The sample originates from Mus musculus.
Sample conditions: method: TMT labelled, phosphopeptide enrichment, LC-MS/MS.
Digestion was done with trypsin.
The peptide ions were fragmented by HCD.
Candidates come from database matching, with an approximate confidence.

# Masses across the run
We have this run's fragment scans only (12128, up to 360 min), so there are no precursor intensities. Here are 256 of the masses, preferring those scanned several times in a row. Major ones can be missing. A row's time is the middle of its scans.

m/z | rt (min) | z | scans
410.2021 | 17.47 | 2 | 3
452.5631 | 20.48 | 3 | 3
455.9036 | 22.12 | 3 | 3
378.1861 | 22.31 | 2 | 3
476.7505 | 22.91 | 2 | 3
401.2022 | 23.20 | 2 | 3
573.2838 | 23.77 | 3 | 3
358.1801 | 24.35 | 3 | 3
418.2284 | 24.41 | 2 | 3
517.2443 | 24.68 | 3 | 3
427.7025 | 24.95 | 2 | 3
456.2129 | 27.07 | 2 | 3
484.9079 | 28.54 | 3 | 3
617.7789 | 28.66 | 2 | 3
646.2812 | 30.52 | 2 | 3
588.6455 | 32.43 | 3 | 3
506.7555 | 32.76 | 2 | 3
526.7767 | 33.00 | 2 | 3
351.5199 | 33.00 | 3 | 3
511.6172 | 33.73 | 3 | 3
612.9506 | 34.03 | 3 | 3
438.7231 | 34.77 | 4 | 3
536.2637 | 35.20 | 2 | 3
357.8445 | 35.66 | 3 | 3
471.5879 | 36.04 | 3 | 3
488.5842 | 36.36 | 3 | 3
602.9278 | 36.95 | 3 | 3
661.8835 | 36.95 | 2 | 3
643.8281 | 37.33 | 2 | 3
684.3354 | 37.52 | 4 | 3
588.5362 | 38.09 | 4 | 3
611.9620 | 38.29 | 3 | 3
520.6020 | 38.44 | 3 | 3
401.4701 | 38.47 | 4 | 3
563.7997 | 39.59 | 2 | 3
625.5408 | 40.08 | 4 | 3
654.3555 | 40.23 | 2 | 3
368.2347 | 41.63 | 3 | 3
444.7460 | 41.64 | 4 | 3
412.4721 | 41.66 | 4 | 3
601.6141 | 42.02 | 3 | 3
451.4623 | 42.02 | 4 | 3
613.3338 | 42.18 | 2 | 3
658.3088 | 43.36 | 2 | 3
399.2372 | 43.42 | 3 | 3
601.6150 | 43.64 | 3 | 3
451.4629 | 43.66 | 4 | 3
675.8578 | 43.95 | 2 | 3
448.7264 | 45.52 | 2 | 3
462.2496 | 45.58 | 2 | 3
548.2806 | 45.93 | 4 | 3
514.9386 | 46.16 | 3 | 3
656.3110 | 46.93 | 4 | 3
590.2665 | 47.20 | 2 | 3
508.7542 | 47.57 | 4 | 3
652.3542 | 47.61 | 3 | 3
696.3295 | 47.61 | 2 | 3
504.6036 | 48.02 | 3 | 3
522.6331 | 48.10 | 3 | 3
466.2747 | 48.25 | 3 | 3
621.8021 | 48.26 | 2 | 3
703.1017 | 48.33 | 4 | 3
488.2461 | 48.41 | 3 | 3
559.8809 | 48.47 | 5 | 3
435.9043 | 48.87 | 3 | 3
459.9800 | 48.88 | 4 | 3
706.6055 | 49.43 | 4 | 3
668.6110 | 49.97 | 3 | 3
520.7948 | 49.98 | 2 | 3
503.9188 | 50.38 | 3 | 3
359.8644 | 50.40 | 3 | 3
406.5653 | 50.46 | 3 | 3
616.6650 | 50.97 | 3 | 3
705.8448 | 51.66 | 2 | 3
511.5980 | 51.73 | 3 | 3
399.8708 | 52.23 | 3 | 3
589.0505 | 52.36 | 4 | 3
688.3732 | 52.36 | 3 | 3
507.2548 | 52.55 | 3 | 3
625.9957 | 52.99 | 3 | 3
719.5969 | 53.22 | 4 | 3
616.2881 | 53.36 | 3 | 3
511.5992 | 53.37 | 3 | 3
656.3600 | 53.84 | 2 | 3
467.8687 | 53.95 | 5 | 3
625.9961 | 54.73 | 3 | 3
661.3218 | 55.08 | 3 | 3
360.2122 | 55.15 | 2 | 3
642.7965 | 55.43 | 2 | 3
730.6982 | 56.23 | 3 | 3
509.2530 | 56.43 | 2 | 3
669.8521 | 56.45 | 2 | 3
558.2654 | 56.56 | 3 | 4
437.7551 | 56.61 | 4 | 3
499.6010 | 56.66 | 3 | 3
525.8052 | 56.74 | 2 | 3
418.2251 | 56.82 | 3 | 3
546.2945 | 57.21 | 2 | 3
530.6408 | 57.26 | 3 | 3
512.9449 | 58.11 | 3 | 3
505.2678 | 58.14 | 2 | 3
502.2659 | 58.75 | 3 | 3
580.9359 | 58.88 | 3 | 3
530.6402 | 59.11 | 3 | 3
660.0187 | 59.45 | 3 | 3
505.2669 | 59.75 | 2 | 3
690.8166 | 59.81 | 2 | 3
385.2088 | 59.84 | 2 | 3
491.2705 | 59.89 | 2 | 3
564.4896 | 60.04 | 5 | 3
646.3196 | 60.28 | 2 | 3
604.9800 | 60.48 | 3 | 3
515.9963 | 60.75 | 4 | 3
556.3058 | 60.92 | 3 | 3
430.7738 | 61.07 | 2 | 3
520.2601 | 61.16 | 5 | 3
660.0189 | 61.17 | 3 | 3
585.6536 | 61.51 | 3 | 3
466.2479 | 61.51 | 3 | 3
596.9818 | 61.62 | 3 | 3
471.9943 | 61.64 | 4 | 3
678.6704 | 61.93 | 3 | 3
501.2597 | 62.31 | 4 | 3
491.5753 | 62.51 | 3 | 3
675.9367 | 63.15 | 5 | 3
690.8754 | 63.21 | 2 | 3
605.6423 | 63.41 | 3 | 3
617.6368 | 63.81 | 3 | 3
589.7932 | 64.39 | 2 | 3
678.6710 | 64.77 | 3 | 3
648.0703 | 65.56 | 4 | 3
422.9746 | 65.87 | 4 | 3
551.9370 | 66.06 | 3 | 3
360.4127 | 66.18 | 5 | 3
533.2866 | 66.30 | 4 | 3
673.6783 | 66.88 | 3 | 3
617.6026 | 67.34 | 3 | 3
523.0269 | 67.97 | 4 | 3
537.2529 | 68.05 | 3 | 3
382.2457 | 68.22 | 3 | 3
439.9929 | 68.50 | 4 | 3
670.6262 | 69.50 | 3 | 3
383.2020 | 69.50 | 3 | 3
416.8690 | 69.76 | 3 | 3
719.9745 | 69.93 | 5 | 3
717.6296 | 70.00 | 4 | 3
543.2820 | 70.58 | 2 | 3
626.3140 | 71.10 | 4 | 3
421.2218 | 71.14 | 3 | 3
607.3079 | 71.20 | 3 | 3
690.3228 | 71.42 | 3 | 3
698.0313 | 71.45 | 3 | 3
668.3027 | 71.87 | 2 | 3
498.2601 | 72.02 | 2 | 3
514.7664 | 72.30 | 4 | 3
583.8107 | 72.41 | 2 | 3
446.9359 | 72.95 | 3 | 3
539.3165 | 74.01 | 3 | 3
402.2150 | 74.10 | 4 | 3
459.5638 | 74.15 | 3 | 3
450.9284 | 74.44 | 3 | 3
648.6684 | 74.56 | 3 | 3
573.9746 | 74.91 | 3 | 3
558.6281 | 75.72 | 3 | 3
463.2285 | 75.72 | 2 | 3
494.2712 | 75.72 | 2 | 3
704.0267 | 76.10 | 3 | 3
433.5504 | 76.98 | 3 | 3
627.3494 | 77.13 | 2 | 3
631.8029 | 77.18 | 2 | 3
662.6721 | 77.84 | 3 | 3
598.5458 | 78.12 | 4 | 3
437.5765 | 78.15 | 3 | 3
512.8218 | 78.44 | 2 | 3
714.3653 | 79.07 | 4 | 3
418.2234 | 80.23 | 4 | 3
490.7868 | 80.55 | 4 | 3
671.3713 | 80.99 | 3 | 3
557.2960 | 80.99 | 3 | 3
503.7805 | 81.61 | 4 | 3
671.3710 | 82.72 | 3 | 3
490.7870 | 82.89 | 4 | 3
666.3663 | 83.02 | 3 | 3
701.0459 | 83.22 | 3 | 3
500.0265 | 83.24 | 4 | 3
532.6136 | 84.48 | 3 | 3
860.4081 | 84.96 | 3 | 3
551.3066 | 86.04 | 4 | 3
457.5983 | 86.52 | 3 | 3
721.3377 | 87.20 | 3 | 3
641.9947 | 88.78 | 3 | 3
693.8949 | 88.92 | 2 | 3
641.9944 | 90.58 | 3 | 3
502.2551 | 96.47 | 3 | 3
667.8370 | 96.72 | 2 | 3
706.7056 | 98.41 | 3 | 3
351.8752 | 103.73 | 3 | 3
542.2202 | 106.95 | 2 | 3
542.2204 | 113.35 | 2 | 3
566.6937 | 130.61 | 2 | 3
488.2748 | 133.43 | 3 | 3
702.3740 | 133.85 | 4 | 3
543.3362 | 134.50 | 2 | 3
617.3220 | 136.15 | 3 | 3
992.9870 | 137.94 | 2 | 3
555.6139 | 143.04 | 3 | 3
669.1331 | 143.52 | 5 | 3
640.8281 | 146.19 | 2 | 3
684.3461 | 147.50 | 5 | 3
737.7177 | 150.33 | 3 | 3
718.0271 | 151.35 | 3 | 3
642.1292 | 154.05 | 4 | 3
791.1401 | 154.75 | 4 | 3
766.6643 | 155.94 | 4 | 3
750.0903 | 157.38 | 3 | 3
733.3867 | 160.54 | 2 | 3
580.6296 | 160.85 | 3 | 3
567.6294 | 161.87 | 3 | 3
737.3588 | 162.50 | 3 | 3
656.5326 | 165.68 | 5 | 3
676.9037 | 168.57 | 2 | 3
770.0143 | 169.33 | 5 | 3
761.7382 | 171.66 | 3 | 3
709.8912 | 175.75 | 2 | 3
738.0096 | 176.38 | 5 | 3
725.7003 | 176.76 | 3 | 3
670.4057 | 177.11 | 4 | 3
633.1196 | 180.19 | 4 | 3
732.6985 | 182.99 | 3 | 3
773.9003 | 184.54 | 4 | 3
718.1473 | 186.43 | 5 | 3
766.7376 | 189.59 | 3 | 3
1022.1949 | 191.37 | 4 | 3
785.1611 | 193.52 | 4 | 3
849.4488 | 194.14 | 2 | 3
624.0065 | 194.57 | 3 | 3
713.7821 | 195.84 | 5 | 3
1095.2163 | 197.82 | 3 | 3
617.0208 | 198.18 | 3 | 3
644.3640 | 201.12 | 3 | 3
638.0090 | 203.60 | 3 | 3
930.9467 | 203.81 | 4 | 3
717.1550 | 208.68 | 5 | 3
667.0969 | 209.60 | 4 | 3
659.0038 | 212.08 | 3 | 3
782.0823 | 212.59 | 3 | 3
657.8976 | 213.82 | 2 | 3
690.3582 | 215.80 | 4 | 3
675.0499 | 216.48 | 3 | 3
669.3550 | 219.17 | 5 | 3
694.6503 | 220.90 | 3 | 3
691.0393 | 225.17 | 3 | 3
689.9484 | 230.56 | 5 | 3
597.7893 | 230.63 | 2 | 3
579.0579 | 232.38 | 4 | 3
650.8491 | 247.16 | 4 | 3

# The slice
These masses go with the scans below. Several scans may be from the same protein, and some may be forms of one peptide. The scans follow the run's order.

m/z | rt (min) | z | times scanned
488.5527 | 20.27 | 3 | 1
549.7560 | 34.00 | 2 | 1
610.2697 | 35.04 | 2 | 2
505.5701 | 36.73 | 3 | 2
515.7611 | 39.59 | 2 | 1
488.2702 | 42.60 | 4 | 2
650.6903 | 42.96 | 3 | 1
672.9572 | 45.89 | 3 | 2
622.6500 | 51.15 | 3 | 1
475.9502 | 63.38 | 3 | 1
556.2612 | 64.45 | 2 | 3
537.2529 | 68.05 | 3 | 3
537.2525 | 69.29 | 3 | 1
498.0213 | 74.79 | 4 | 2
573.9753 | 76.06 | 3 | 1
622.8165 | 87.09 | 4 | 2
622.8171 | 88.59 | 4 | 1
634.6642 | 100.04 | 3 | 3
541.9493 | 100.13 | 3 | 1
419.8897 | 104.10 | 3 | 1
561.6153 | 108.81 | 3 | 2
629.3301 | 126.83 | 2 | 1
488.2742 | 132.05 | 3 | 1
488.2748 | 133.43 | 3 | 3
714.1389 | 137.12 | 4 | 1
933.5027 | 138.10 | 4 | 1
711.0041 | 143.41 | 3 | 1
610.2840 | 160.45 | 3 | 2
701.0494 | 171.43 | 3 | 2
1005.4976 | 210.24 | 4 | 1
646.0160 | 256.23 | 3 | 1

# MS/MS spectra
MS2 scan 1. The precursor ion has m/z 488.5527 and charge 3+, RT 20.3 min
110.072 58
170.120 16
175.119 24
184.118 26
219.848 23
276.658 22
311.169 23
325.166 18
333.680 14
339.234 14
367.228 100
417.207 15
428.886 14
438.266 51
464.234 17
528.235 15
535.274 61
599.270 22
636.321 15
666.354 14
Interpreted peaks:
y(1) +R 175.119
b(1) +[TMT6plex]-H 367.228
b(1)^2 184.118
b(2) +A 438.266
b(3)^2 +N 276.658
b(4) +N 666.354
b(4)^2 333.680
y(4)-H3PO4 528.235
y(5)-H3PO4 599.270
b(4)-NH3^2 325.166
a(1) 339.234
imm(H) 110.072
Peptide call: [TMT6plex]-HANNTAS[Phospho]M[Oxidation]HR
Confidence in the match: 98%
Other candidates: none found
Protein: Cannabinoid receptor 1 (Cnr1, P47746)

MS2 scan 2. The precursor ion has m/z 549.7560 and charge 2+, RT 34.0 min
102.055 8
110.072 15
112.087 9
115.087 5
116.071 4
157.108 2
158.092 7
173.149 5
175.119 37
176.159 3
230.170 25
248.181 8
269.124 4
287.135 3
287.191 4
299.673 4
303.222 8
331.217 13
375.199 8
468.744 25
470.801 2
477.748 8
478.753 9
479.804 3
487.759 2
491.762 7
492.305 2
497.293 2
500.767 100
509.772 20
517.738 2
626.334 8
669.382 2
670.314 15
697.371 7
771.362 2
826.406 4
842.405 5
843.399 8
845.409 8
Interpreted peaks:
y(1) +R 175.119
y(3) +AE 375.199
b(1) +[TMT6plex]-T 331.217
y(1)-H2O 157.108
y(1)-NH3 158.092
y(2)-NH3 287.135
y(6)-H3PO4 670.314
b(3)-H3PO4 497.293
b(4)-H3PO4 626.334
b(5)-H3PO4 697.371
b(6)-H3PO4 826.406
a(1) 303.222
parent-H3PO4^2 500.767
imm(E) 102.055
imm(R-NH3) 112.087
tag ion 230.170
Peptide call: [TMT6plex]-TPS[Phospho]EAER
Confidence in the match: 98%
Other candidates: none found
Protein: Numb-like protein (Numbl, O08919)

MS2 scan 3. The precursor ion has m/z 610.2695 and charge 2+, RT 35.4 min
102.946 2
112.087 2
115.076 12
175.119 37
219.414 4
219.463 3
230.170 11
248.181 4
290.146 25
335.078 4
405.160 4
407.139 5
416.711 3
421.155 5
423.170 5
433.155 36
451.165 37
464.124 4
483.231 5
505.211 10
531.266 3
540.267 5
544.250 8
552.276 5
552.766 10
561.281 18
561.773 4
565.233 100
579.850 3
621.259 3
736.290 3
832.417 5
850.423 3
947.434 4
Interpreted peaks: nothing assigned
Peptide call: unidentified

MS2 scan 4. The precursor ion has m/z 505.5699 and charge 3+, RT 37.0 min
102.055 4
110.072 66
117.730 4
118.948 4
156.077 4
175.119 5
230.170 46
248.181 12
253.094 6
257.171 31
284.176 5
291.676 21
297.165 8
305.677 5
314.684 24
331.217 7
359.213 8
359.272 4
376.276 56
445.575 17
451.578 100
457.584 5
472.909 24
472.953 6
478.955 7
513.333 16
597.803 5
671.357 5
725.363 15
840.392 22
Interpreted peaks:
y(1) +K[TMT6plex] 376.276
y(2) +H 513.333
y(2)^2 257.171
y(3)^2 +D 314.684
b(1) +[TMT6plex]-E 359.213
y(3)-H2O^2 305.677
a(1) 331.217
parent-H3PO4^3 472.909
internal DH 253.094
imm(E) 102.055
imm(H) 110.072
tag ion 230.170
Peptide call: [TMT6plex]-EVS[Phospho]M[Oxidation]DDHK[TMT6plex]
Confidence in the match: 98%
Other candidates: none found
Protein: Sodium/potassium-transporting ATPase subunit alpha-1 (Atp1a1, Q8VDN2)

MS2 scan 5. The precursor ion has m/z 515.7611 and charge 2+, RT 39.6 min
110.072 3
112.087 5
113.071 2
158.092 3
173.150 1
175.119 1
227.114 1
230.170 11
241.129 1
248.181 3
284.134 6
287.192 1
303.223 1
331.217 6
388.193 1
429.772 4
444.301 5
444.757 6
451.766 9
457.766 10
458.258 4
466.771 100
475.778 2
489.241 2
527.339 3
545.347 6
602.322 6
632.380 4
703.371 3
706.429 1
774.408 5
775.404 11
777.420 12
Interpreted peaks:
y(1) +R 175.119
b(1) +[TMT6plex]-T 331.217
b(2) +L 444.301
b(3) +T 545.347
b(4) +S 632.380
y(1)-NH3 158.092
y(4)-H3PO4 388.193
y(5)-H3PO4 489.241
y(6)-H3PO4 602.322
b(3)-H2O 527.339
a(1) 303.223
parent-H3PO4^2 466.771
imm(R-NH3) 112.087
tag ion 230.170
Peptide call: [TMT6plex]-TLTSGS[Phospho]R
Confidence in the match: 90%
Other candidates: [TMT6plex]-TLTS[Phospho]GSR (10%)
Protein: BTB/POZ domain-containing protein KCTD16 (Kctd16, Q5DTY9)

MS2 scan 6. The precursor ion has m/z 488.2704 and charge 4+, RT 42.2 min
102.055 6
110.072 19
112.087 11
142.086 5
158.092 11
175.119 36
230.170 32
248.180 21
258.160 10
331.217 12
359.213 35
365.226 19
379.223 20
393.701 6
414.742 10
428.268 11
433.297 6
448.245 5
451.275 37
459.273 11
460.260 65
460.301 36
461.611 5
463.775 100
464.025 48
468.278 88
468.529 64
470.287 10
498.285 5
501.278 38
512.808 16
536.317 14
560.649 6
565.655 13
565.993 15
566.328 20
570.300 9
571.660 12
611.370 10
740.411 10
Interpreted peaks:
y(1) +R 175.119
y(5) 501.278
b(2)^2 +[TMT6plex]-RE 258.160
b(4)^2 +IE 379.223
b(5)^2 +A 414.742
b(7)^3 +PK[TMT6plex] 428.268
y(1)-NH3 158.092
y(6)-H3PO4 570.300
y(8)-H3PO4^2 512.808
b(2)-NH3 498.285
b(3)-NH3 611.370
b(4)-NH3 740.411
parent-H3PO4^4 463.775
imm(E) 102.055
imm(R-NH3) 112.087
tag ion 230.170
parent-H3PO4^4 M+1 464.025
Peptide call: [TMT6plex]-REIEAPK[TMT6plex]S[Phospho]PGTAR
Confidence in the match: 99%
Other candidates: none found
Protein: Synaptojanin-1 (Synj1, Q8CHC4)

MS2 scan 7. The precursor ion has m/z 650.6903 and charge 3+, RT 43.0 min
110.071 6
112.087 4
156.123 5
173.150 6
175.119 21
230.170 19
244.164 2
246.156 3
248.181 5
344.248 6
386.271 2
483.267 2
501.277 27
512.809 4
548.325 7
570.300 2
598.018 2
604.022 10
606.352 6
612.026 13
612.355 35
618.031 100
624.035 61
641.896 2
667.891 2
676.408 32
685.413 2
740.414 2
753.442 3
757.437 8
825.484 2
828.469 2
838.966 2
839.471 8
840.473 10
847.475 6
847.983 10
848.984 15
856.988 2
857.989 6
Interpreted peaks:
y(1) +R 175.119
y(2) +A 246.156
y(5) +PGT 501.277
b(1) +[TMT6plex]-R 386.271
b(4) +EIE 757.437
b(5) +A 828.469
b(7)^2 +PK[TMT6plex] 641.896
y(5)-H2O 483.267
y(6)-H3PO4 570.300
y(8)-H3PO4^2 512.809
y(9)-H3PO4^2 548.325
b(4)-NH3 740.414
b(8)-H3PO4^2 676.408
b(10)-H3PO4^2 753.442
parent-H3PO4^3 618.031
imm(R-NH3) 112.087
tag ion 230.170
Peptide call: [TMT6plex]-REIEAPK[TMT6plex]S[Phospho]PGTAR
Confidence in the match: 99%
Other candidates: none found
Protein: Synaptojanin-1 (Synj1, Q8CHC4)

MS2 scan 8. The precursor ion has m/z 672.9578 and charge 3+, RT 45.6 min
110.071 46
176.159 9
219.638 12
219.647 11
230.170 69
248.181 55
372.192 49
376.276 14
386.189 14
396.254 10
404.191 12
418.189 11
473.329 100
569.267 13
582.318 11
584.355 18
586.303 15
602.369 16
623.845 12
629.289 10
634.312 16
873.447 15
Interpreted peaks:
y(1) +K[TMT6plex] 376.276
y(2) +P 473.329
y(3) +E 602.369
b(3) +[TMT6plex]-M[Oxidation]HD 629.289
y(3)-H2O 584.355
y(6)-H3PO4 873.447
b(5)-H3PO4^2 418.189
imm(H) 110.071
tag ion 230.170
Peptide call: [TMT6plex]-M[Oxidation]HDS[Phospho]HLSS[Phospho]DEPK[TMT6plex]
Confidence in the match: 55%
Other candidates: [TMT6plex]-M[Oxidation]HDS[Phospho]HLS[Phospho]SDEPK[TMT6plex] (45%)
Protein: Excitatory amino acid transporter 2 (Slc1a2, P43006)

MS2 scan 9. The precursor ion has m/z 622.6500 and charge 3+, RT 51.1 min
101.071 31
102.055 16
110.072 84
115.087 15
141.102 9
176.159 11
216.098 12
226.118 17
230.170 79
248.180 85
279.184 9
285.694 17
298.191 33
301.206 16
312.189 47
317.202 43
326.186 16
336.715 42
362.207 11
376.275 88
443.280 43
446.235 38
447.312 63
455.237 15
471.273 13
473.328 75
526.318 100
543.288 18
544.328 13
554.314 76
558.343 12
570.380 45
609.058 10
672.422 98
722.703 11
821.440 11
Interpreted peaks:
y(1) +K[TMT6plex] 376.275
y(2) +A 447.312
y(4) +PQ 672.422
y(4)^2 336.715
b(1) +[TMT6plex]-A 301.206
b(3) +AA 443.280
b(4) +T 544.328
y(3)-NH3 558.343
b(4)-H2O 526.318
imm(Q) 101.071
imm(E) 102.055
tag ion 230.170
Peptide call: [TMT6plex]-AAATPES[Phospho]QEPQAK[TMT6plex]
Confidence in the match: 60%
Other candidates: [TMT6plex]-AAAT[Phospho]PESQEPQAK[TMT6plex] (40%)
Protein: MARCKS-related protein (Marcksl1, P28667)

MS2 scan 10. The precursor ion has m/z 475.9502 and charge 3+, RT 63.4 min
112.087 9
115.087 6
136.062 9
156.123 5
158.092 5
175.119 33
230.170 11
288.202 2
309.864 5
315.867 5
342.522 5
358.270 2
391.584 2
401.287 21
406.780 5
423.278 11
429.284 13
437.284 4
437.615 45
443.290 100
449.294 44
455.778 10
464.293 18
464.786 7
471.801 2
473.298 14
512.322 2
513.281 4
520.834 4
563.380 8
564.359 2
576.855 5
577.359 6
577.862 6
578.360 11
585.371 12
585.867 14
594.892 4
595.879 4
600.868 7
Interpreted peaks:
y(1) +R 175.119
y(2) +L 288.202
y(3) +L 401.287
b(4)^2 513.281
y(1)-NH3 158.092
y(6)-H3PO4^2 471.801
b(3)-H3PO4^2 406.780
b(4)-H3PO4^2 464.293
b(5)-H3PO4^2 520.834
a(1) 358.270
parent-H3PO4^3 443.290
imm(R-NH3) 112.087
tag ion 230.170
Peptide call: [TMT6plex]-RK[TMT6plex]S[Phospho]DLLR
Confidence in the match: 99%
Other candidates: none found
Protein: BTB/POZ domain-containing protein KCTD16 (Kctd16, Q5DTY9)

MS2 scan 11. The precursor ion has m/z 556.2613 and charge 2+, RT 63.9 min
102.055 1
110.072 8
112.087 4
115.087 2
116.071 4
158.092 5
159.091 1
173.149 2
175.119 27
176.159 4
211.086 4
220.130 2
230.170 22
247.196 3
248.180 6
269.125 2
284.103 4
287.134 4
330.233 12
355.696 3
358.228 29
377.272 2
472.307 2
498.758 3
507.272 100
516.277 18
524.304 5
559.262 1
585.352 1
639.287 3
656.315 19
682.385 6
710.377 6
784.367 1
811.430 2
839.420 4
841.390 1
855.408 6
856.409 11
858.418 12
Interpreted peaks: nothing assigned
Peptide call: no reliable match

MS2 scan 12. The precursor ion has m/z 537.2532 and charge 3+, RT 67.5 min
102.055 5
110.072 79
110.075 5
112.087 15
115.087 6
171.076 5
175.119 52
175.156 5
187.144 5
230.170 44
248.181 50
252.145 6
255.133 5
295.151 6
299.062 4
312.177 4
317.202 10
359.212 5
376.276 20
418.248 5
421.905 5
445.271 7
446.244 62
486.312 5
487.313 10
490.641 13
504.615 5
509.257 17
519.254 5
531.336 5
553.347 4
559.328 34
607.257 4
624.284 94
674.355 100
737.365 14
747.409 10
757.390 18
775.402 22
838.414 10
Interpreted peaks:
y(1) +R 175.119
y(2) +H 312.177
b(1) +[TMT6plex]-S 317.202
b(2) +E 446.244
b(3) +L 559.328
b(4) +D 674.355
b(5) +T 775.402
y(2)-NH3 295.151
y(4)-H3PO4 509.257
y(4)-H3PO4^2 255.133
y(5)-H3PO4 624.284
y(6)-H3PO4 737.365
y(7)-H3PO4 838.414
b(5)-H2O 757.390
a(2) 418.248
a(3) 531.336
a(5) 747.409
imm(E) 102.055
imm(H) 110.072
imm(R-NH3) 112.087
tag ion 230.170
Peptide call: [TMT6plex]-SELDTIDS[Phospho]QHR
Confidence in the match: 99%
Other candidates: none found
Protein: Excitatory amino acid transporter 2 (Slc1a2, P43006)

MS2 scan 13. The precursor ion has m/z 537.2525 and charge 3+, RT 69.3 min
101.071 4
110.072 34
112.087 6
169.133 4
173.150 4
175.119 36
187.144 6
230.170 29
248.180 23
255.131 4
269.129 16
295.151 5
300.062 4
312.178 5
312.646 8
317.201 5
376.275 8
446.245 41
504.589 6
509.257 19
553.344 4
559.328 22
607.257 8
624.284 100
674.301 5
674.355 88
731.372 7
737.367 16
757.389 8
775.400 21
The same precursor as scan 12, but 2 min later. Shared peaks include that scan's b(1), b(2), b(3), b(4), b(5), y(1) and y(2).
Interpreted peaks:
y(1) +R 175.119
y(2) +H 312.178
b(1) +[TMT6plex]-S 317.201
b(2) +E 446.245
b(3) +L 559.328
b(4) +D 674.355
b(5) +T 775.400
y(2)-NH3 295.151
y(4)-H3PO4 509.257
y(4)-H3PO4^2 255.131
y(5)-H3PO4 624.284
y(5)-H3PO4^2 312.646
y(6)-H3PO4 737.367
b(5)-H2O 757.389
parent-H3PO4^3 504.589
imm(Q) 101.071
imm(H) 110.072
imm(R-NH3) 112.087
tag ion 230.170
Peptide call: [TMT6plex]-SELDTIDS[Phospho]QHR
Confidence in the match: 99%
Other candidates: none found
Protein: Excitatory amino acid transporter 2 (Slc1a2, P43006)

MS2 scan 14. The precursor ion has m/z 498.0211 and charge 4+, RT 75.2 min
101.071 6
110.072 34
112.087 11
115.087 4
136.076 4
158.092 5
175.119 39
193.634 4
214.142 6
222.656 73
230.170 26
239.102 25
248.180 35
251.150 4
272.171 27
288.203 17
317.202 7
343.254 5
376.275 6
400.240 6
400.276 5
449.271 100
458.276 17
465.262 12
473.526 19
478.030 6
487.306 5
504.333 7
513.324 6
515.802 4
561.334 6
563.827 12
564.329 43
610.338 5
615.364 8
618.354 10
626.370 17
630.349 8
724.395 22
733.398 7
Interpreted peaks:
y(1) +R 175.119
y(3)^2 +LR 222.656
b(1) +[TMT6plex]-L 343.254
b(2) +G 400.276
b(3) +S 487.306
b(4) +Q 615.364
y(1)-NH3 158.092
y(3)-NH3^2 214.142
b(9)-H3PO4^2 561.334
b(10)-H3PO4^2 618.354
b(12)-H3PO4^2 724.395
parent-H3PO4^4 473.526
imm(Q) 101.071
imm(R-NH3) 112.087
tag ion 230.170
Peptide call: [TMT6plex]-LGSQPIRAS[Phospho]NPDLRR
Confidence in the match: 98%
Other candidates: none found
Protein: Traf2 and NCK-interacting protein kinase (Tnik, P83510)

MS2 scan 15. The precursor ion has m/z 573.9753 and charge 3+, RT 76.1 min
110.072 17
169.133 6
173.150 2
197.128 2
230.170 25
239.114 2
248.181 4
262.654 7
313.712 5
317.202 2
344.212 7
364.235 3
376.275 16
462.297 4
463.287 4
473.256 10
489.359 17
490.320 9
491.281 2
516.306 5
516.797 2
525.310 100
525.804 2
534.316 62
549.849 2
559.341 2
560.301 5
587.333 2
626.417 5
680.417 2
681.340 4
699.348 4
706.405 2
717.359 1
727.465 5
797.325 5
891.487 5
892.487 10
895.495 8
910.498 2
Interpreted peaks:
y(1) +K[TMT6plex] 376.275
y(2) +L 489.359
y(3) +H 626.417
y(3)^2 313.712
y(4) +T 727.465
y(4)^2 364.235
y(6)^2 +PV 462.297
b(1) +[TMT6plex]-S 317.202
b(5) 797.325
b(3)-H3PO4 473.256
b(5)-H3PO4 699.348
imm(H) 110.072
tag ion 230.170
Peptide call: [TMT6plex]-SSS[Phospho]PEPVTHLK[TMT6plex]
Confidence in the match: 75%
Other candidates: [TMT6plex]-SS[Phospho]SPEPVTHLK[TMT6plex] (25%)
Protein: Rho GTPase-activating protein 1 (Arhgap1, Q5FWK3)

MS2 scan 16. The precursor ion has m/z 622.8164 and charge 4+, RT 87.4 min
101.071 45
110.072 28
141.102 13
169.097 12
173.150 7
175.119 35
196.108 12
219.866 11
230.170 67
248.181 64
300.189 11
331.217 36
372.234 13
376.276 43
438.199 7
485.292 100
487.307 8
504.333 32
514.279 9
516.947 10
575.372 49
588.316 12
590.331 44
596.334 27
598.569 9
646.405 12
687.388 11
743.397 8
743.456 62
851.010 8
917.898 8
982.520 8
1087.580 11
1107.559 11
Interpreted peaks:
y(1) +K[TMT6plex] 376.276
y(2) +Q 504.333
y(3) +A 575.372
y(4) +A 646.405
y(5) +P 743.456
y(5)^2 372.234
y(8) +DTQ 1087.580
b(1) +[TMT6plex]-T 331.217
b(3) +PG 485.292
y(2)-NH3 487.307
b(10)-H3PO4 1107.559
internal PA-CO 141.102
internal PA 169.097
imm(Q) 101.071
tag ion 230.170
Peptide call: [TMT6plex]-TPGPPSSQGS[Phospho]PVDTQPAAQK[TMT6plex]
Confidence in the match: 40%
Other candidates: [TMT6plex]-TPGPPS[Phospho]SQGSPVDTQPAAQK[TMT6plex] (25%); [TMT6plex]-TPGPPSS[Phospho]QGSPVDTQPAAQK[TMT6plex] (20%)
Protein: Synaptojanin-1 (Synj1, Q8CHC4)

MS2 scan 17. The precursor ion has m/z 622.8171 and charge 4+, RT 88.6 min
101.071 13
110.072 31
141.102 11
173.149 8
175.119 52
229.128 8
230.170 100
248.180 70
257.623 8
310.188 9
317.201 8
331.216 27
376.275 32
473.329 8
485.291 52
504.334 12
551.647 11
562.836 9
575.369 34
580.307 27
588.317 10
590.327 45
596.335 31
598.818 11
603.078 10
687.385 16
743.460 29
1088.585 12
Interpreted peaks:
y(1) +K[TMT6plex] 376.275
y(2) +Q 504.334
y(3) +A 575.369
y(5) +PA 743.460
b(1) +[TMT6plex]-T 331.216
b(3) +PG 485.291
imm(Q) 101.071
tag ion 230.170
Peptide call: [TMT6plex]-TPGPPSSQGS[Phospho]PVDTQPAAQK[TMT6plex]
Confidence in the match: 50%
Other candidates: [TMT6plex]-TPGPPS[Phospho]SQGSPVDTQPAAQK[TMT6plex] (15%); [TMT6plex]-TPGPPSS[Phospho]QGSPVDTQPAAQK[TMT6plex] (15%)
Protein: Synaptojanin-1 (Synj1, Q8CHC4)

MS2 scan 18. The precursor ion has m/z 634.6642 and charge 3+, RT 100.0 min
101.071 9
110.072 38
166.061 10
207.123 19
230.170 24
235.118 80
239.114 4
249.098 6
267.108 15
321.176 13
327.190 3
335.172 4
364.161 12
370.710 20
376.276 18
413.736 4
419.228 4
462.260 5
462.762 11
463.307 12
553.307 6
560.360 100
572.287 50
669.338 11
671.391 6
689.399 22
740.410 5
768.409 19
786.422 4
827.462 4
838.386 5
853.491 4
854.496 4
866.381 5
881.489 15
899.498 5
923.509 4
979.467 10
Interpreted peaks:
y(1) +K[TMT6plex] 376.276
y(2) +S 463.307
y(3) +P 560.360
y(4) +E 689.399
y(5)^2 +H 413.736
y(6) +P 923.509
y(6)^2 462.260
b(6) 866.381
b(7) +L 979.467
y(4)-H2O 671.391
b(4)-H3PO4 572.287
b(5)-H3PO4 669.338
b(6)-H3PO4 768.409
b(7)-H3PO4 881.489
a(6) 838.386
internal PH-CO 207.123
internal PH 235.118
internal HE-CO 239.114
internal HE-H2O 249.098
internal HE 267.108
internal PHE 364.161
imm(H) 110.072
tag ion 230.170
Peptide call: [TMT6plex]-SEGS[Phospho]PVLPHEPSK[TMT6plex]
Confidence in the match: 85%
Other candidates: [TMT6plex]-S[Phospho]EGSPVLPHEPSK[TMT6plex] (10%)
Protein: Traf2 and NCK-interacting protein kinase (Tnik, P83510)

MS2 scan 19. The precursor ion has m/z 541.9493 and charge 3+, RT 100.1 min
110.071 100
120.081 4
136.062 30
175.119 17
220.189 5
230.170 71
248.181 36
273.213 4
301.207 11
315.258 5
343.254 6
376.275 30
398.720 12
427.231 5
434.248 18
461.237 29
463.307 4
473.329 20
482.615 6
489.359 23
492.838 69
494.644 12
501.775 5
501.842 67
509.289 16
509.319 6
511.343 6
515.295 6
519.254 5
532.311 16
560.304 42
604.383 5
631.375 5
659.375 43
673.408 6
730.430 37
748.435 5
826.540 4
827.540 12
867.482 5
Interpreted peaks:
y(1) +K[TMT6plex] 376.275
y(2) +L 489.359
y(3) +D 604.383
b(1) +[TMT6plex]-A 301.207
b(2) +C[Carbamidomethyl] 461.237
b(3) +V 560.304
b(4) +V 659.375
b(5)^2 +H 398.720
b(6)^2 +G 427.231
y(4)-H3PO4 673.408
y(5)-H3PO4 730.430
y(6)-H3PO4 867.482
y(6)-H3PO4^2 434.248
b(8)-H3PO4^2 519.254
a(1) 273.213
a(3) 532.311
a(4) 631.375
parent-H3PO4^3 509.289
imm(H) 110.071
tag ion 230.170
Peptide call: [TMT6plex]-AC[Carbamidomethyl]VVHGS[Phospho]DLK[TMT6plex]
Confidence in the match: 99%
Other candidates: none found
Protein: Sodium/potassium-transporting ATPase subunit alpha-1 (Atp1a1, Q8VDN2) (or a close relative)

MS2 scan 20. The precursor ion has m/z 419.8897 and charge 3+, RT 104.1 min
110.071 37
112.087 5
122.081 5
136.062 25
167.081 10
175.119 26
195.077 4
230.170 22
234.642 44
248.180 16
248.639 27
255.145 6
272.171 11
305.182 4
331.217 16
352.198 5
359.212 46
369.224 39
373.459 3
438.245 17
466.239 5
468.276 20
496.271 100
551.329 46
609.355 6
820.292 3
Interpreted peaks:
y(1) +R 175.119
y(2) +P 272.171
y(3) +P 369.224
b(1) +[TMT6plex]-E 359.212
b(2) +H 496.271
b(2)^2 248.639
b(3) +L 609.355
b(3)^2 305.182
y(2)-NH3 255.145
y(3)-NH3 352.198
y(4)-H3PO4 438.245
y(5)-H3PO4 551.329
a(1) 331.217
a(2) 468.276
imm(H) 110.071
imm(R-NH3) 112.087
tag ion 230.170
Peptide call: [TMT6plex]-EHLLS[Phospho]PPR
Confidence in the match: 99%
Other candidates: none found
Protein: Protein shisa-7 (Shisa7, Q8C3Q5)

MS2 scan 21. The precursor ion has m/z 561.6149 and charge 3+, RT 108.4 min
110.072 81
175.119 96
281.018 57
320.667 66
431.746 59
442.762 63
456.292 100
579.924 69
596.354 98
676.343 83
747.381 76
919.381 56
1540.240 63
Interpreted peaks: nothing assigned
Peptide call: no peptide assigned

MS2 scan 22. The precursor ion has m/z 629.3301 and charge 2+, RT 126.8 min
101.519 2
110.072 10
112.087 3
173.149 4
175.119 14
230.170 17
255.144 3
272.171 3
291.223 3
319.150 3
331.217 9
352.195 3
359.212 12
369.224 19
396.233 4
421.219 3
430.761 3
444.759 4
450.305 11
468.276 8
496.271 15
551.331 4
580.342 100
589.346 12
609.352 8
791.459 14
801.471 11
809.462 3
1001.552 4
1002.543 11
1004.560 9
Same neutral mass as scan 20, at another charge, but 23 min later. The peaks in common include that scan's b(1), b(2), b(3), y(1), y(2) and y(3).
Interpreted peaks:
y(1) +R 175.119
y(2) +P 272.171
y(3) +P 369.224
b(1) +[TMT6plex]-E 359.212
b(2) +H 496.271
b(3) +L 609.352
y(2)-NH3 255.144
y(3)-NH3 352.195
y(5)-H3PO4 551.331
y(7)-H3PO4 801.471
b(5)-H3PO4 791.459
b(5)-H3PO4^2 396.233
b(6)-H3PO4^2 444.759
a(1) 331.217
a(2) 468.276
parent-H3PO4^2 580.342
imm(H) 110.072
imm(R-NH3) 112.087
tag ion 230.170
Peptide call: [TMT6plex]-EHLLS[Phospho]PPR
Confidence in the match: 99%
Other candidates: none found
Protein: Protein shisa-7 (Shisa7, Q8C3Q5)

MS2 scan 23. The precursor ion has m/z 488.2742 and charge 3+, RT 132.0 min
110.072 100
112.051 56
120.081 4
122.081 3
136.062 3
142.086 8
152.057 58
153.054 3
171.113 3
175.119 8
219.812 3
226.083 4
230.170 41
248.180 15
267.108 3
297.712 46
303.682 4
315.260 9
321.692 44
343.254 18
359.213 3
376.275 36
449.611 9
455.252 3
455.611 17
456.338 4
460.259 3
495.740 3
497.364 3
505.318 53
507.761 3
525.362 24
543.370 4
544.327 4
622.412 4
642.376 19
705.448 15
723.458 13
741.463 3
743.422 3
Interpreted peaks:
y(1) +K[TMT6plex] 376.275
y(2) +E 505.318
y(3) +H 642.376
y(3)^2 321.692
y(4) +T 743.422
b(1) +[TMT6plex]-L 343.254
b(2) +L 456.338
y(6)-H3PO4^2 455.252
b(3)-H3PO4 525.362
b(4)-H3PO4 622.412
b(5)-H3PO4 723.458
a(1) 315.260
parent-H3PO4^3 455.611
internal HE 267.108
imm(H) 110.072
tag ion 230.170
Peptide call: [TMT6plex]-LLS[Phospho]PTHEK[TMT6plex]
Confidence in the match: 98%
Other candidates: none found
Protein: Ubiquitin carboxyl-terminal hydrolase 10 (Usp10, P52479)

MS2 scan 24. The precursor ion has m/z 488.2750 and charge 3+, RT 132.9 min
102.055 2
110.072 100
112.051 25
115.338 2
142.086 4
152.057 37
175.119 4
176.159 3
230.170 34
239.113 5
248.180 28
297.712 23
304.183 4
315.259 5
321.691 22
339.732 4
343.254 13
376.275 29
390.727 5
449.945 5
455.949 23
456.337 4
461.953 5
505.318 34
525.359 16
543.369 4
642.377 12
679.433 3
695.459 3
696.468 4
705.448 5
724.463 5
The same precursor as scan 23. Recurring here: that scan's b(1), b(2), y(1), y(2), y(3) and y(3)^2.
Interpreted peaks:
y(1) +K[TMT6plex] 376.275
y(2) +E 505.318
y(3) +H 642.377
y(3)^2 321.691
b(1) +[TMT6plex]-L 343.254
b(2) +L 456.337
b(3)-H3PO4 525.359
a(1) 315.259
internal TH 239.113
imm(E) 102.055
imm(H) 110.072
tag ion 230.170
Peptide call: [TMT6plex]-LLS[Phospho]PTHEK[TMT6plex]
Confidence in the match: 80%
Other candidates: [TMT6plex]-LLSPT[Phospho]HEK[TMT6plex] (20%)
Protein: Ubiquitin carboxyl-terminal hydrolase 10 (Usp10, P52479)

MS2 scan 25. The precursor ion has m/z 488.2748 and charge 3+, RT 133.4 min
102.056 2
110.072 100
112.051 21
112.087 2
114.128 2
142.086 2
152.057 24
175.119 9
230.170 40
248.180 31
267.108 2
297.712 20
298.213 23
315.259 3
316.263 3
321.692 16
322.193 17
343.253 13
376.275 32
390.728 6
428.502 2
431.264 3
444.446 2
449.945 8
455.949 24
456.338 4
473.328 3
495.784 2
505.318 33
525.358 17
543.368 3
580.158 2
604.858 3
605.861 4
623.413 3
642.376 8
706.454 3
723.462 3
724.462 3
Same precursor as scan 23. Recurring here: that scan's b(1), b(2), y(1), y(2), y(3) and y(3)^2.
Interpreted peaks:
y(1) +K[TMT6plex] 376.275
y(2) +E 505.318
y(3) +H 642.376
y(3)^2 321.692
b(1) +[TMT6plex]-L 343.253
b(2) +L 456.338
b(3)-H3PO4 525.358
b(5)-H3PO4 723.462
a(1) 315.259
internal HE 267.108
imm(E) 102.056
imm(H) 110.072
tag ion 230.170
Peptide call: [TMT6plex]-LLS[Phospho]PTHEK[TMT6plex]
Confidence in the match: 75%
Other candidates: [TMT6plex]-LLSPT[Phospho]HEK[TMT6plex] (20%)
Protein: Ubiquitin carboxyl-terminal hydrolase 10 (Usp10, P52479)

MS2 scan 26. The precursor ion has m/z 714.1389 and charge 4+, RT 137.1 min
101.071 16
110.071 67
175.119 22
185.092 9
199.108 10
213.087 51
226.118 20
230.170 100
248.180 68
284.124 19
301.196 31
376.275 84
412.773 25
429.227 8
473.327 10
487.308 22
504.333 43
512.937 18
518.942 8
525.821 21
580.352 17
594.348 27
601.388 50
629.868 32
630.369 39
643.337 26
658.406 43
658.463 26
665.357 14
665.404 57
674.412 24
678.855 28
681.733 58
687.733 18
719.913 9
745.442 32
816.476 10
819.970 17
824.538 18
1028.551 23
Interpreted peaks:
y(1) +K[TMT6plex] 376.275
y(2) +Q 504.333
y(3) +P 601.388
y(3)^2 301.196
y(4) +G 658.406
y(5) +S 745.442
y(6) +A 816.476
y(8) +PD 1028.551
b(2) +[TMT6plex]-AK[TMT6plex] 658.463
b(7)^2 643.337
b(7)^3 429.227
b(8)^2 +A 678.855
b(10)^3 +PT 518.942
y(2)-NH3 487.308
b(4)-H3PO4 824.538
b(4)-H3PO4^2 412.773
b(6)-H3PO4^2 525.821
b(7)-H3PO4^2 594.348
b(8)-H3PO4^2 629.868
internal PD-CO 185.092
internal PT 199.108
internal PD 213.087
internal PQ 226.118
internal APD 284.124
imm(Q) 101.071
imm(H) 110.071
tag ion 230.170
b(8)-H3PO4^2 M+1 630.369
Peptide call: [TMT6plex]-AK[TMT6plex]PS[Phospho]PEHAPTISAPDASGPQK[TMT6plex]
Confidence in the match: 90%
Other candidates: none found
Protein: Peroxisomal biogenesis factor 19 (Pex19, Q8VCI5)

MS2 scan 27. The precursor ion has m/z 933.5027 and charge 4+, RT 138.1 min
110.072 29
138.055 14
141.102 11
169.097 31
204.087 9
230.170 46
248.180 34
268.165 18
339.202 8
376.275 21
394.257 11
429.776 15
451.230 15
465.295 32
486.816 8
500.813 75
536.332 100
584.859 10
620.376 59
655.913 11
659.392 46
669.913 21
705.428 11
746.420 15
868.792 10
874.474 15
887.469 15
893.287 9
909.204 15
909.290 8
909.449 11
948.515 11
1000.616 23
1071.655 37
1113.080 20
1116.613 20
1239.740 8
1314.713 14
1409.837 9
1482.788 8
Interpreted peaks:
y(1) +K[TMT6plex] 376.275
y(4) +PGE 659.392
y(5) +S 746.420
y(7) +TT 948.515
y(9) +PA 1116.613
y(11) +PT 1314.713
b(3)^2 +[TMT6plex]-K[TMT6plex]AE 394.257
b(4)^2 +A 429.776
b(5)^2 +A 465.295
b(6) +A 1000.616
b(6)^2 500.813
b(7) +A 1071.655
b(7)^2 536.332
b(8)^2 +P 584.859
b(9) +A 1239.740
b(9)^2 620.376
b(10)^2 +V 669.913
b(11) +A 1409.837
b(11)^2 705.428
y(13)-H3PO4 1482.788
y(16)-H3PO4^2 887.469
internal AP-CO 141.102
internal AP 169.097
internal PAV 268.165
internal APAV 339.202
internal PGPAQ 451.230
imm(H) 110.072
tag ion 230.170
Peptide call: [TMT6plex]-K[TMT6plex]AEAAAAPAVAPGPAQPGHVS[Phospho]PTPATTSPGEK[TMT6plex]
Confidence in the match: 95%
Other candidates: none found
Protein: Numb-like protein (Numbl, O08919)

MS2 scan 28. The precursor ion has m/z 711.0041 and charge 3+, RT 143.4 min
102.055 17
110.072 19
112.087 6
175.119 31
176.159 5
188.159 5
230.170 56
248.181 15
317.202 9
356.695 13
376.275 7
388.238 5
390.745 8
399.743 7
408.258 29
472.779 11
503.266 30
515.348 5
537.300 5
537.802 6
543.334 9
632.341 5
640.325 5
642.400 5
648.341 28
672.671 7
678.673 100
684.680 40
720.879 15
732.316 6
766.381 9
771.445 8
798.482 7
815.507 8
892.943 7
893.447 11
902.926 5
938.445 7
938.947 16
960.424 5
Interpreted peaks:
y(1) +R 175.119
y(4) +PWK[TMT6plex] 815.507
y(4)^2 408.258
y(5)^2 +E 472.779
y(6)^2 +E 537.300
b(1) +[TMT6plex]-S 317.202
b(2) +A 388.238
b(3) +D 503.266
y(2)-NH3 515.348
y(4)-NH3 798.482
y(4)-NH3^2 399.743
b(5)-H3PO4 732.316
b(7)-H3PO4 960.424
imm(E) 102.055
imm(R-NH3) 112.087
tag ion 230.170
y(6)^2 M+1 537.802
Peptide call: [TMT6plex]-SADC[Carbamidomethyl]S[Phospho]VEEEPWK[TMT6plex]R
Confidence in the match: 99%
Other candidates: none found
Protein: Excitatory amino acid transporter 2 (Slc1a2, P43006)

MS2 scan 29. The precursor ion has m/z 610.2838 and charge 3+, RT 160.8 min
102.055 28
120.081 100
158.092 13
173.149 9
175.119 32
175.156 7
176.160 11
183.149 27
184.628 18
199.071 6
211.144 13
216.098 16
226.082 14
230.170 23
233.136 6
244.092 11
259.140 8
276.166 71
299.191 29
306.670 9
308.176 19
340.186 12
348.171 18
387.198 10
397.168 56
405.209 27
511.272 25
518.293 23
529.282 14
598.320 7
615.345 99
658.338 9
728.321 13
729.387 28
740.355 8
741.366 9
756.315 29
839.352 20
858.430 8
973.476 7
Interpreted peaks:
y(1) +R 175.119
y(2) +T 276.166
y(3) +E 405.209
y(4) +L 518.293
y(5) +P 615.345
y(5)^2 308.176
y(6) +N 729.387
y(7) +E 858.430
b(1) +[TMT6plex]-S[Phospho] 397.168
b(4) +PDF 756.315
y(1)-NH3 158.092
y(2)-NH3 259.140
y(3)-H2O 387.198
y(5)-NH3 598.320
b(3)-H3PO4 511.272
b(4)-H3PO4 658.338
b(5)-H2O 839.352
a(4) 728.321
internal PL-CO 183.149
internal PL 211.144
internal TN 216.098
internal NE-H2O 226.082
internal NE 244.092
internal PLE 340.186
imm(E) 102.055
imm(F) 120.081
tag ion 230.170
Peptide call: [TMT6plex]-S[Phospho]PDFTNENPLETR
Confidence in the match: 99%
Other candidates: none found
Protein: Sodium/potassium-transporting ATPase subunit alpha-1 (Atp1a1, Q8VDN2)

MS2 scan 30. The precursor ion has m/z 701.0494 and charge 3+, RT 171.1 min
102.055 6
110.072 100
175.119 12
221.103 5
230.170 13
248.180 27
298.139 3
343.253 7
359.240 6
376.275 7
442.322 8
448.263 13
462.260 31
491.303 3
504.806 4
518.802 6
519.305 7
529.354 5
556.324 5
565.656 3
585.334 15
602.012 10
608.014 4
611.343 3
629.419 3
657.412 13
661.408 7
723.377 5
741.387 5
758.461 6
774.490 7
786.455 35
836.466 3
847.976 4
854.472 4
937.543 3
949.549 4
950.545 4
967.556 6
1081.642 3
Interpreted peaks:
y(1) +R 175.119
y(3) +AL 359.240
y(5) +PE 585.334
b(1) +[TMT6plex]-L 343.253
b(2) +V 442.322
b(3) +S 529.354
b(4) +Q 657.412
b(5) +E 786.455
b(6)^2 +H 462.260
b(7)^2 +L 518.802
y(7)-H3PO4 741.387
y(8)-H3PO4 854.472
y(9)-H3PO4 967.556
a(4) 629.419
a(5) 758.461
internal PEA 298.139
imm(E) 102.055
imm(H) 110.072
tag ion 230.170
b(7)^2 M+1 519.305
Peptide call: [TMT6plex]-LVSQEHLLLSS[Phospho]PEALR
Confidence in the match: 85%
Other candidates: [TMT6plex]-LVSQEHLLLS[Phospho]SPEALR (15%)
Protein: Protein shisa-7 (Shisa7, Q8C3Q5)

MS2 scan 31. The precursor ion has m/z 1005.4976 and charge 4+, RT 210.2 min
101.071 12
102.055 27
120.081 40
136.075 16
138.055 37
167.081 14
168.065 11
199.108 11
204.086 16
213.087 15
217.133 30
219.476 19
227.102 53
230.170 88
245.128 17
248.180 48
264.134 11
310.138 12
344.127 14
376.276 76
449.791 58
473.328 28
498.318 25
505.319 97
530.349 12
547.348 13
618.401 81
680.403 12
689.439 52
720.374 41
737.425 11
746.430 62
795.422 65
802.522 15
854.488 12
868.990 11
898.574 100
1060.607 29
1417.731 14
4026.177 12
Interpreted peaks:
y(1) +K[TMT6plex] 376.276
y(2) +E 505.319
y(3) +L 618.401
y(4) +A 689.439
y(5) +L 802.522
y(7) +EE 1060.607
y(10) +PEM 1417.731
b(10)^2 795.422
b(4)-H3PO4 898.574
b(4)-H3PO4^2 449.791
b(5)-H3PO4^2 498.318
b(10)-H3PO4^2 746.430
internal PE-CO 199.108
internal PF-CO 217.133
internal PE 227.102
internal PF 245.128
imm(E) 102.055
imm(F) 120.081
tag ion 230.170
Peptide call: [TMT6plex]-K[TMT6plex]LES[Phospho]PPPSTNPFLEDETT[Phospho]PEMEELALEK[TMT6plex]
Confidence in the match: 70%
Other candidates: [TMT6plex]-K[TMT6plex]LES[Phospho]PPPSTNPFLEDET[Phospho]TPEMEELALEK[TMT6plex] (20%)
Protein: Vacuolar protein sorting-associated protein 53 homolog (Vps53, Q8CCB4)

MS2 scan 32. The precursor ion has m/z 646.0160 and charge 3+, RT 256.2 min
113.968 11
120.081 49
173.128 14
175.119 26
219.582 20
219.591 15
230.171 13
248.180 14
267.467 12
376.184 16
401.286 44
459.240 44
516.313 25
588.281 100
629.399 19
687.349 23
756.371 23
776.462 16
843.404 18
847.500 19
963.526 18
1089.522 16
Interpreted peaks:
y(1) +R 175.119
y(3) +LI 401.286
y(4) +D 516.313
y(5) +L 629.399
y(6) +F 776.462
y(7) +A 847.500
b(2) +[TMT6plex]-ND 459.240
b(3) +E 588.281
b(4) +V 687.349
b(8) 1089.522
b(5)-H2O 756.371
b(6)-H2O 843.404
internal FLD 376.184
imm(F) 120.081
tag ion 230.171
Peptide call: [TMT6plex]-NDEVSSLDAFLDLIR
Confidence in the match: 99%
Other candidates: none found
Protein: Excitatory amino acid transporter 2 (Slc1a2, P43006)

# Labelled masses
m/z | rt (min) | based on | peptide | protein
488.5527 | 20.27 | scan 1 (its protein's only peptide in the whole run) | [TMT6plex]-HANNTAS[Phospho]M[Oxidation]HR | Cnr1 (rests on one peptide)
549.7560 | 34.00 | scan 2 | [TMT6plex]-TPS[Phospho]EAER | Numbl
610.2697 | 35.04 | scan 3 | unassigned | -
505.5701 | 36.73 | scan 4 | [TMT6plex]-EVS[Phospho]M[Oxidation]DDHK[TMT6plex] | Atp1a1
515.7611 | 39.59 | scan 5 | [TMT6plex]-TLTSGS[Phospho]R (site uncertain) | Kctd16
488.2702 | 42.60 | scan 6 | [TMT6plex]-REIEAPK[TMT6plex]S[Phospho]PGTAR | Synj1
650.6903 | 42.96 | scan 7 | [TMT6plex]-REIEAPK[TMT6plex]S[Phospho]PGTAR | Synj1
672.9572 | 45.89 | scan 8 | [TMT6plex]-M[Oxidation]HDS[Phospho]HLSS[Phospho]DEPK[TMT6plex] (site uncertain) | Slc1a2
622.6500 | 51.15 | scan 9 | [TMT6plex]-AAATPES[Phospho]QEPQAK[TMT6plex] (site uncertain) | Marcksl1
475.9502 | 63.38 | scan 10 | [TMT6plex]-RK[TMT6plex]S[Phospho]DLLR | Kctd16
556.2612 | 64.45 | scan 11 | unassigned | -
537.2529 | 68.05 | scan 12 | [TMT6plex]-SELDTIDS[Phospho]QHR | Slc1a2
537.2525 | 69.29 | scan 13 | [TMT6plex]-SELDTIDS[Phospho]QHR | Slc1a2
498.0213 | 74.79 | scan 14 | [TMT6plex]-LGSQPIRAS[Phospho]NPDLRR | Tnik
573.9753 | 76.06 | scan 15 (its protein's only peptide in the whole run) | [TMT6plex]-SSS[Phospho]PEPVTHLK[TMT6plex] (site uncertain) | Arhgap1 (rests on one peptide)
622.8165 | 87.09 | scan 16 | [TMT6plex]-TPGPPSSQGS[Phospho]PVDTQPAAQK[TMT6plex] (site uncertain) | Synj1
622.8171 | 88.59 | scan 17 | [TMT6plex]-TPGPPSSQGS[Phospho]PVDTQPAAQK[TMT6plex] (site uncertain) | Synj1
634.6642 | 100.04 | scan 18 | [TMT6plex]-SEGS[Phospho]PVLPHEPSK[TMT6plex] (site uncertain) | Tnik
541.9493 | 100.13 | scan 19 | [TMT6plex]-AC[Carbamidomethyl]VVHGS[Phospho]DLK[TMT6plex] | Atp1a1 (or a close relative)
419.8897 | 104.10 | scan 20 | [TMT6plex]-EHLLS[Phospho]PPR | Shisa7
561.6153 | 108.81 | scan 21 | unassigned | -
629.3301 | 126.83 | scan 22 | [TMT6plex]-EHLLS[Phospho]PPR | Shisa7
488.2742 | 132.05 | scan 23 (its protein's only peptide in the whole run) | [TMT6plex]-LLS[Phospho]PTHEK[TMT6plex] | Usp10 (rests on one peptide)
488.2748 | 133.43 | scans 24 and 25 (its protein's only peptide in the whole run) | [TMT6plex]-LLS[Phospho]PTHEK[TMT6plex] (site uncertain) | Usp10 (rests on one peptide)
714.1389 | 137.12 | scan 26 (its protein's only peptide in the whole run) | [TMT6plex]-AK[TMT6plex]PS[Phospho]PEHAPTISAPDASGPQK[TMT6plex] | Pex19 (rests on one peptide)
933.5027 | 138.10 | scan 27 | [TMT6plex]-K[TMT6plex]AEAAAAPAVAPGPAQPGHVS[Phospho]PTPATTSPGEK[TMT6plex] | Numbl
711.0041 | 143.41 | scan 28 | [TMT6plex]-SADC[Carbamidomethyl]S[Phospho]VEEEPWK[TMT6plex]R | Slc1a2
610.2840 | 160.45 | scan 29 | [TMT6plex]-S[Phospho]PDFTNENPLETR | Atp1a1
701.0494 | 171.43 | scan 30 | [TMT6plex]-LVSQEHLLLSS[Phospho]PEALR (site uncertain) | Shisa7
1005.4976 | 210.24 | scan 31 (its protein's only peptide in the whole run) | [TMT6plex]-K[TMT6plex]LES[Phospho]PPPSTNPFLEDETT[Phospho]PEMEELALEK[TMT6plex] (site uncertain) | Vps53 (rests on one peptide)
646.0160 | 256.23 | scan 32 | [TMT6plex]-NDEVSSLDAFLDLIR | Slc1a2

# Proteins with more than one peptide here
- Scans 2 and 27: 2 peptides of Numb-like protein (Numbl, O08919). These scans cover residues 243-274 and 409-415 of its 604 residues.
- Scans 4, 19 and 29: 3 peptides of Sodium/potassium-transporting ATPase subunit alpha-1 (Atp1a1, Q8VDN2). These scans cover residues 38-45, 228-240 and 662-671 of its 1023 residues. 1 of the peptides could also come from a close relative.
- Scans 5 and 10: 2 peptides of BTB/POZ domain-containing protein KCTD16 (Kctd16, Q5DTY9). These scans cover residues 360-373 of its 427 residues.
- Scans 6, 7, 16 and 17: 2 peptides of Synaptojanin-1 (Synj1, Q8CHC4). These scans cover residues 1075-1094 and 1153-1165 of its 1574 residues.
- Scans 8, 12, 13, 28 and 32: 4 peptides of Excitatory amino acid transporter 2 (Slc1a2, P43006). These scans cover residues 18-29, 159-173, 498-508 and 558-570 of its 572 residues.
- Scans 14 and 18: 2 peptides of Traf2 and NCK-interacting protein kinase (Tnik, P83510). These scans cover residues 670-684 and 737-749 of its 1323 residues.
- Scans 20, 22 and 30: 2 peptides of Protein shisa-7 (Shisa7, Q8C3Q5). These scans cover residues 428-443 and 447-454 of its 558 residues.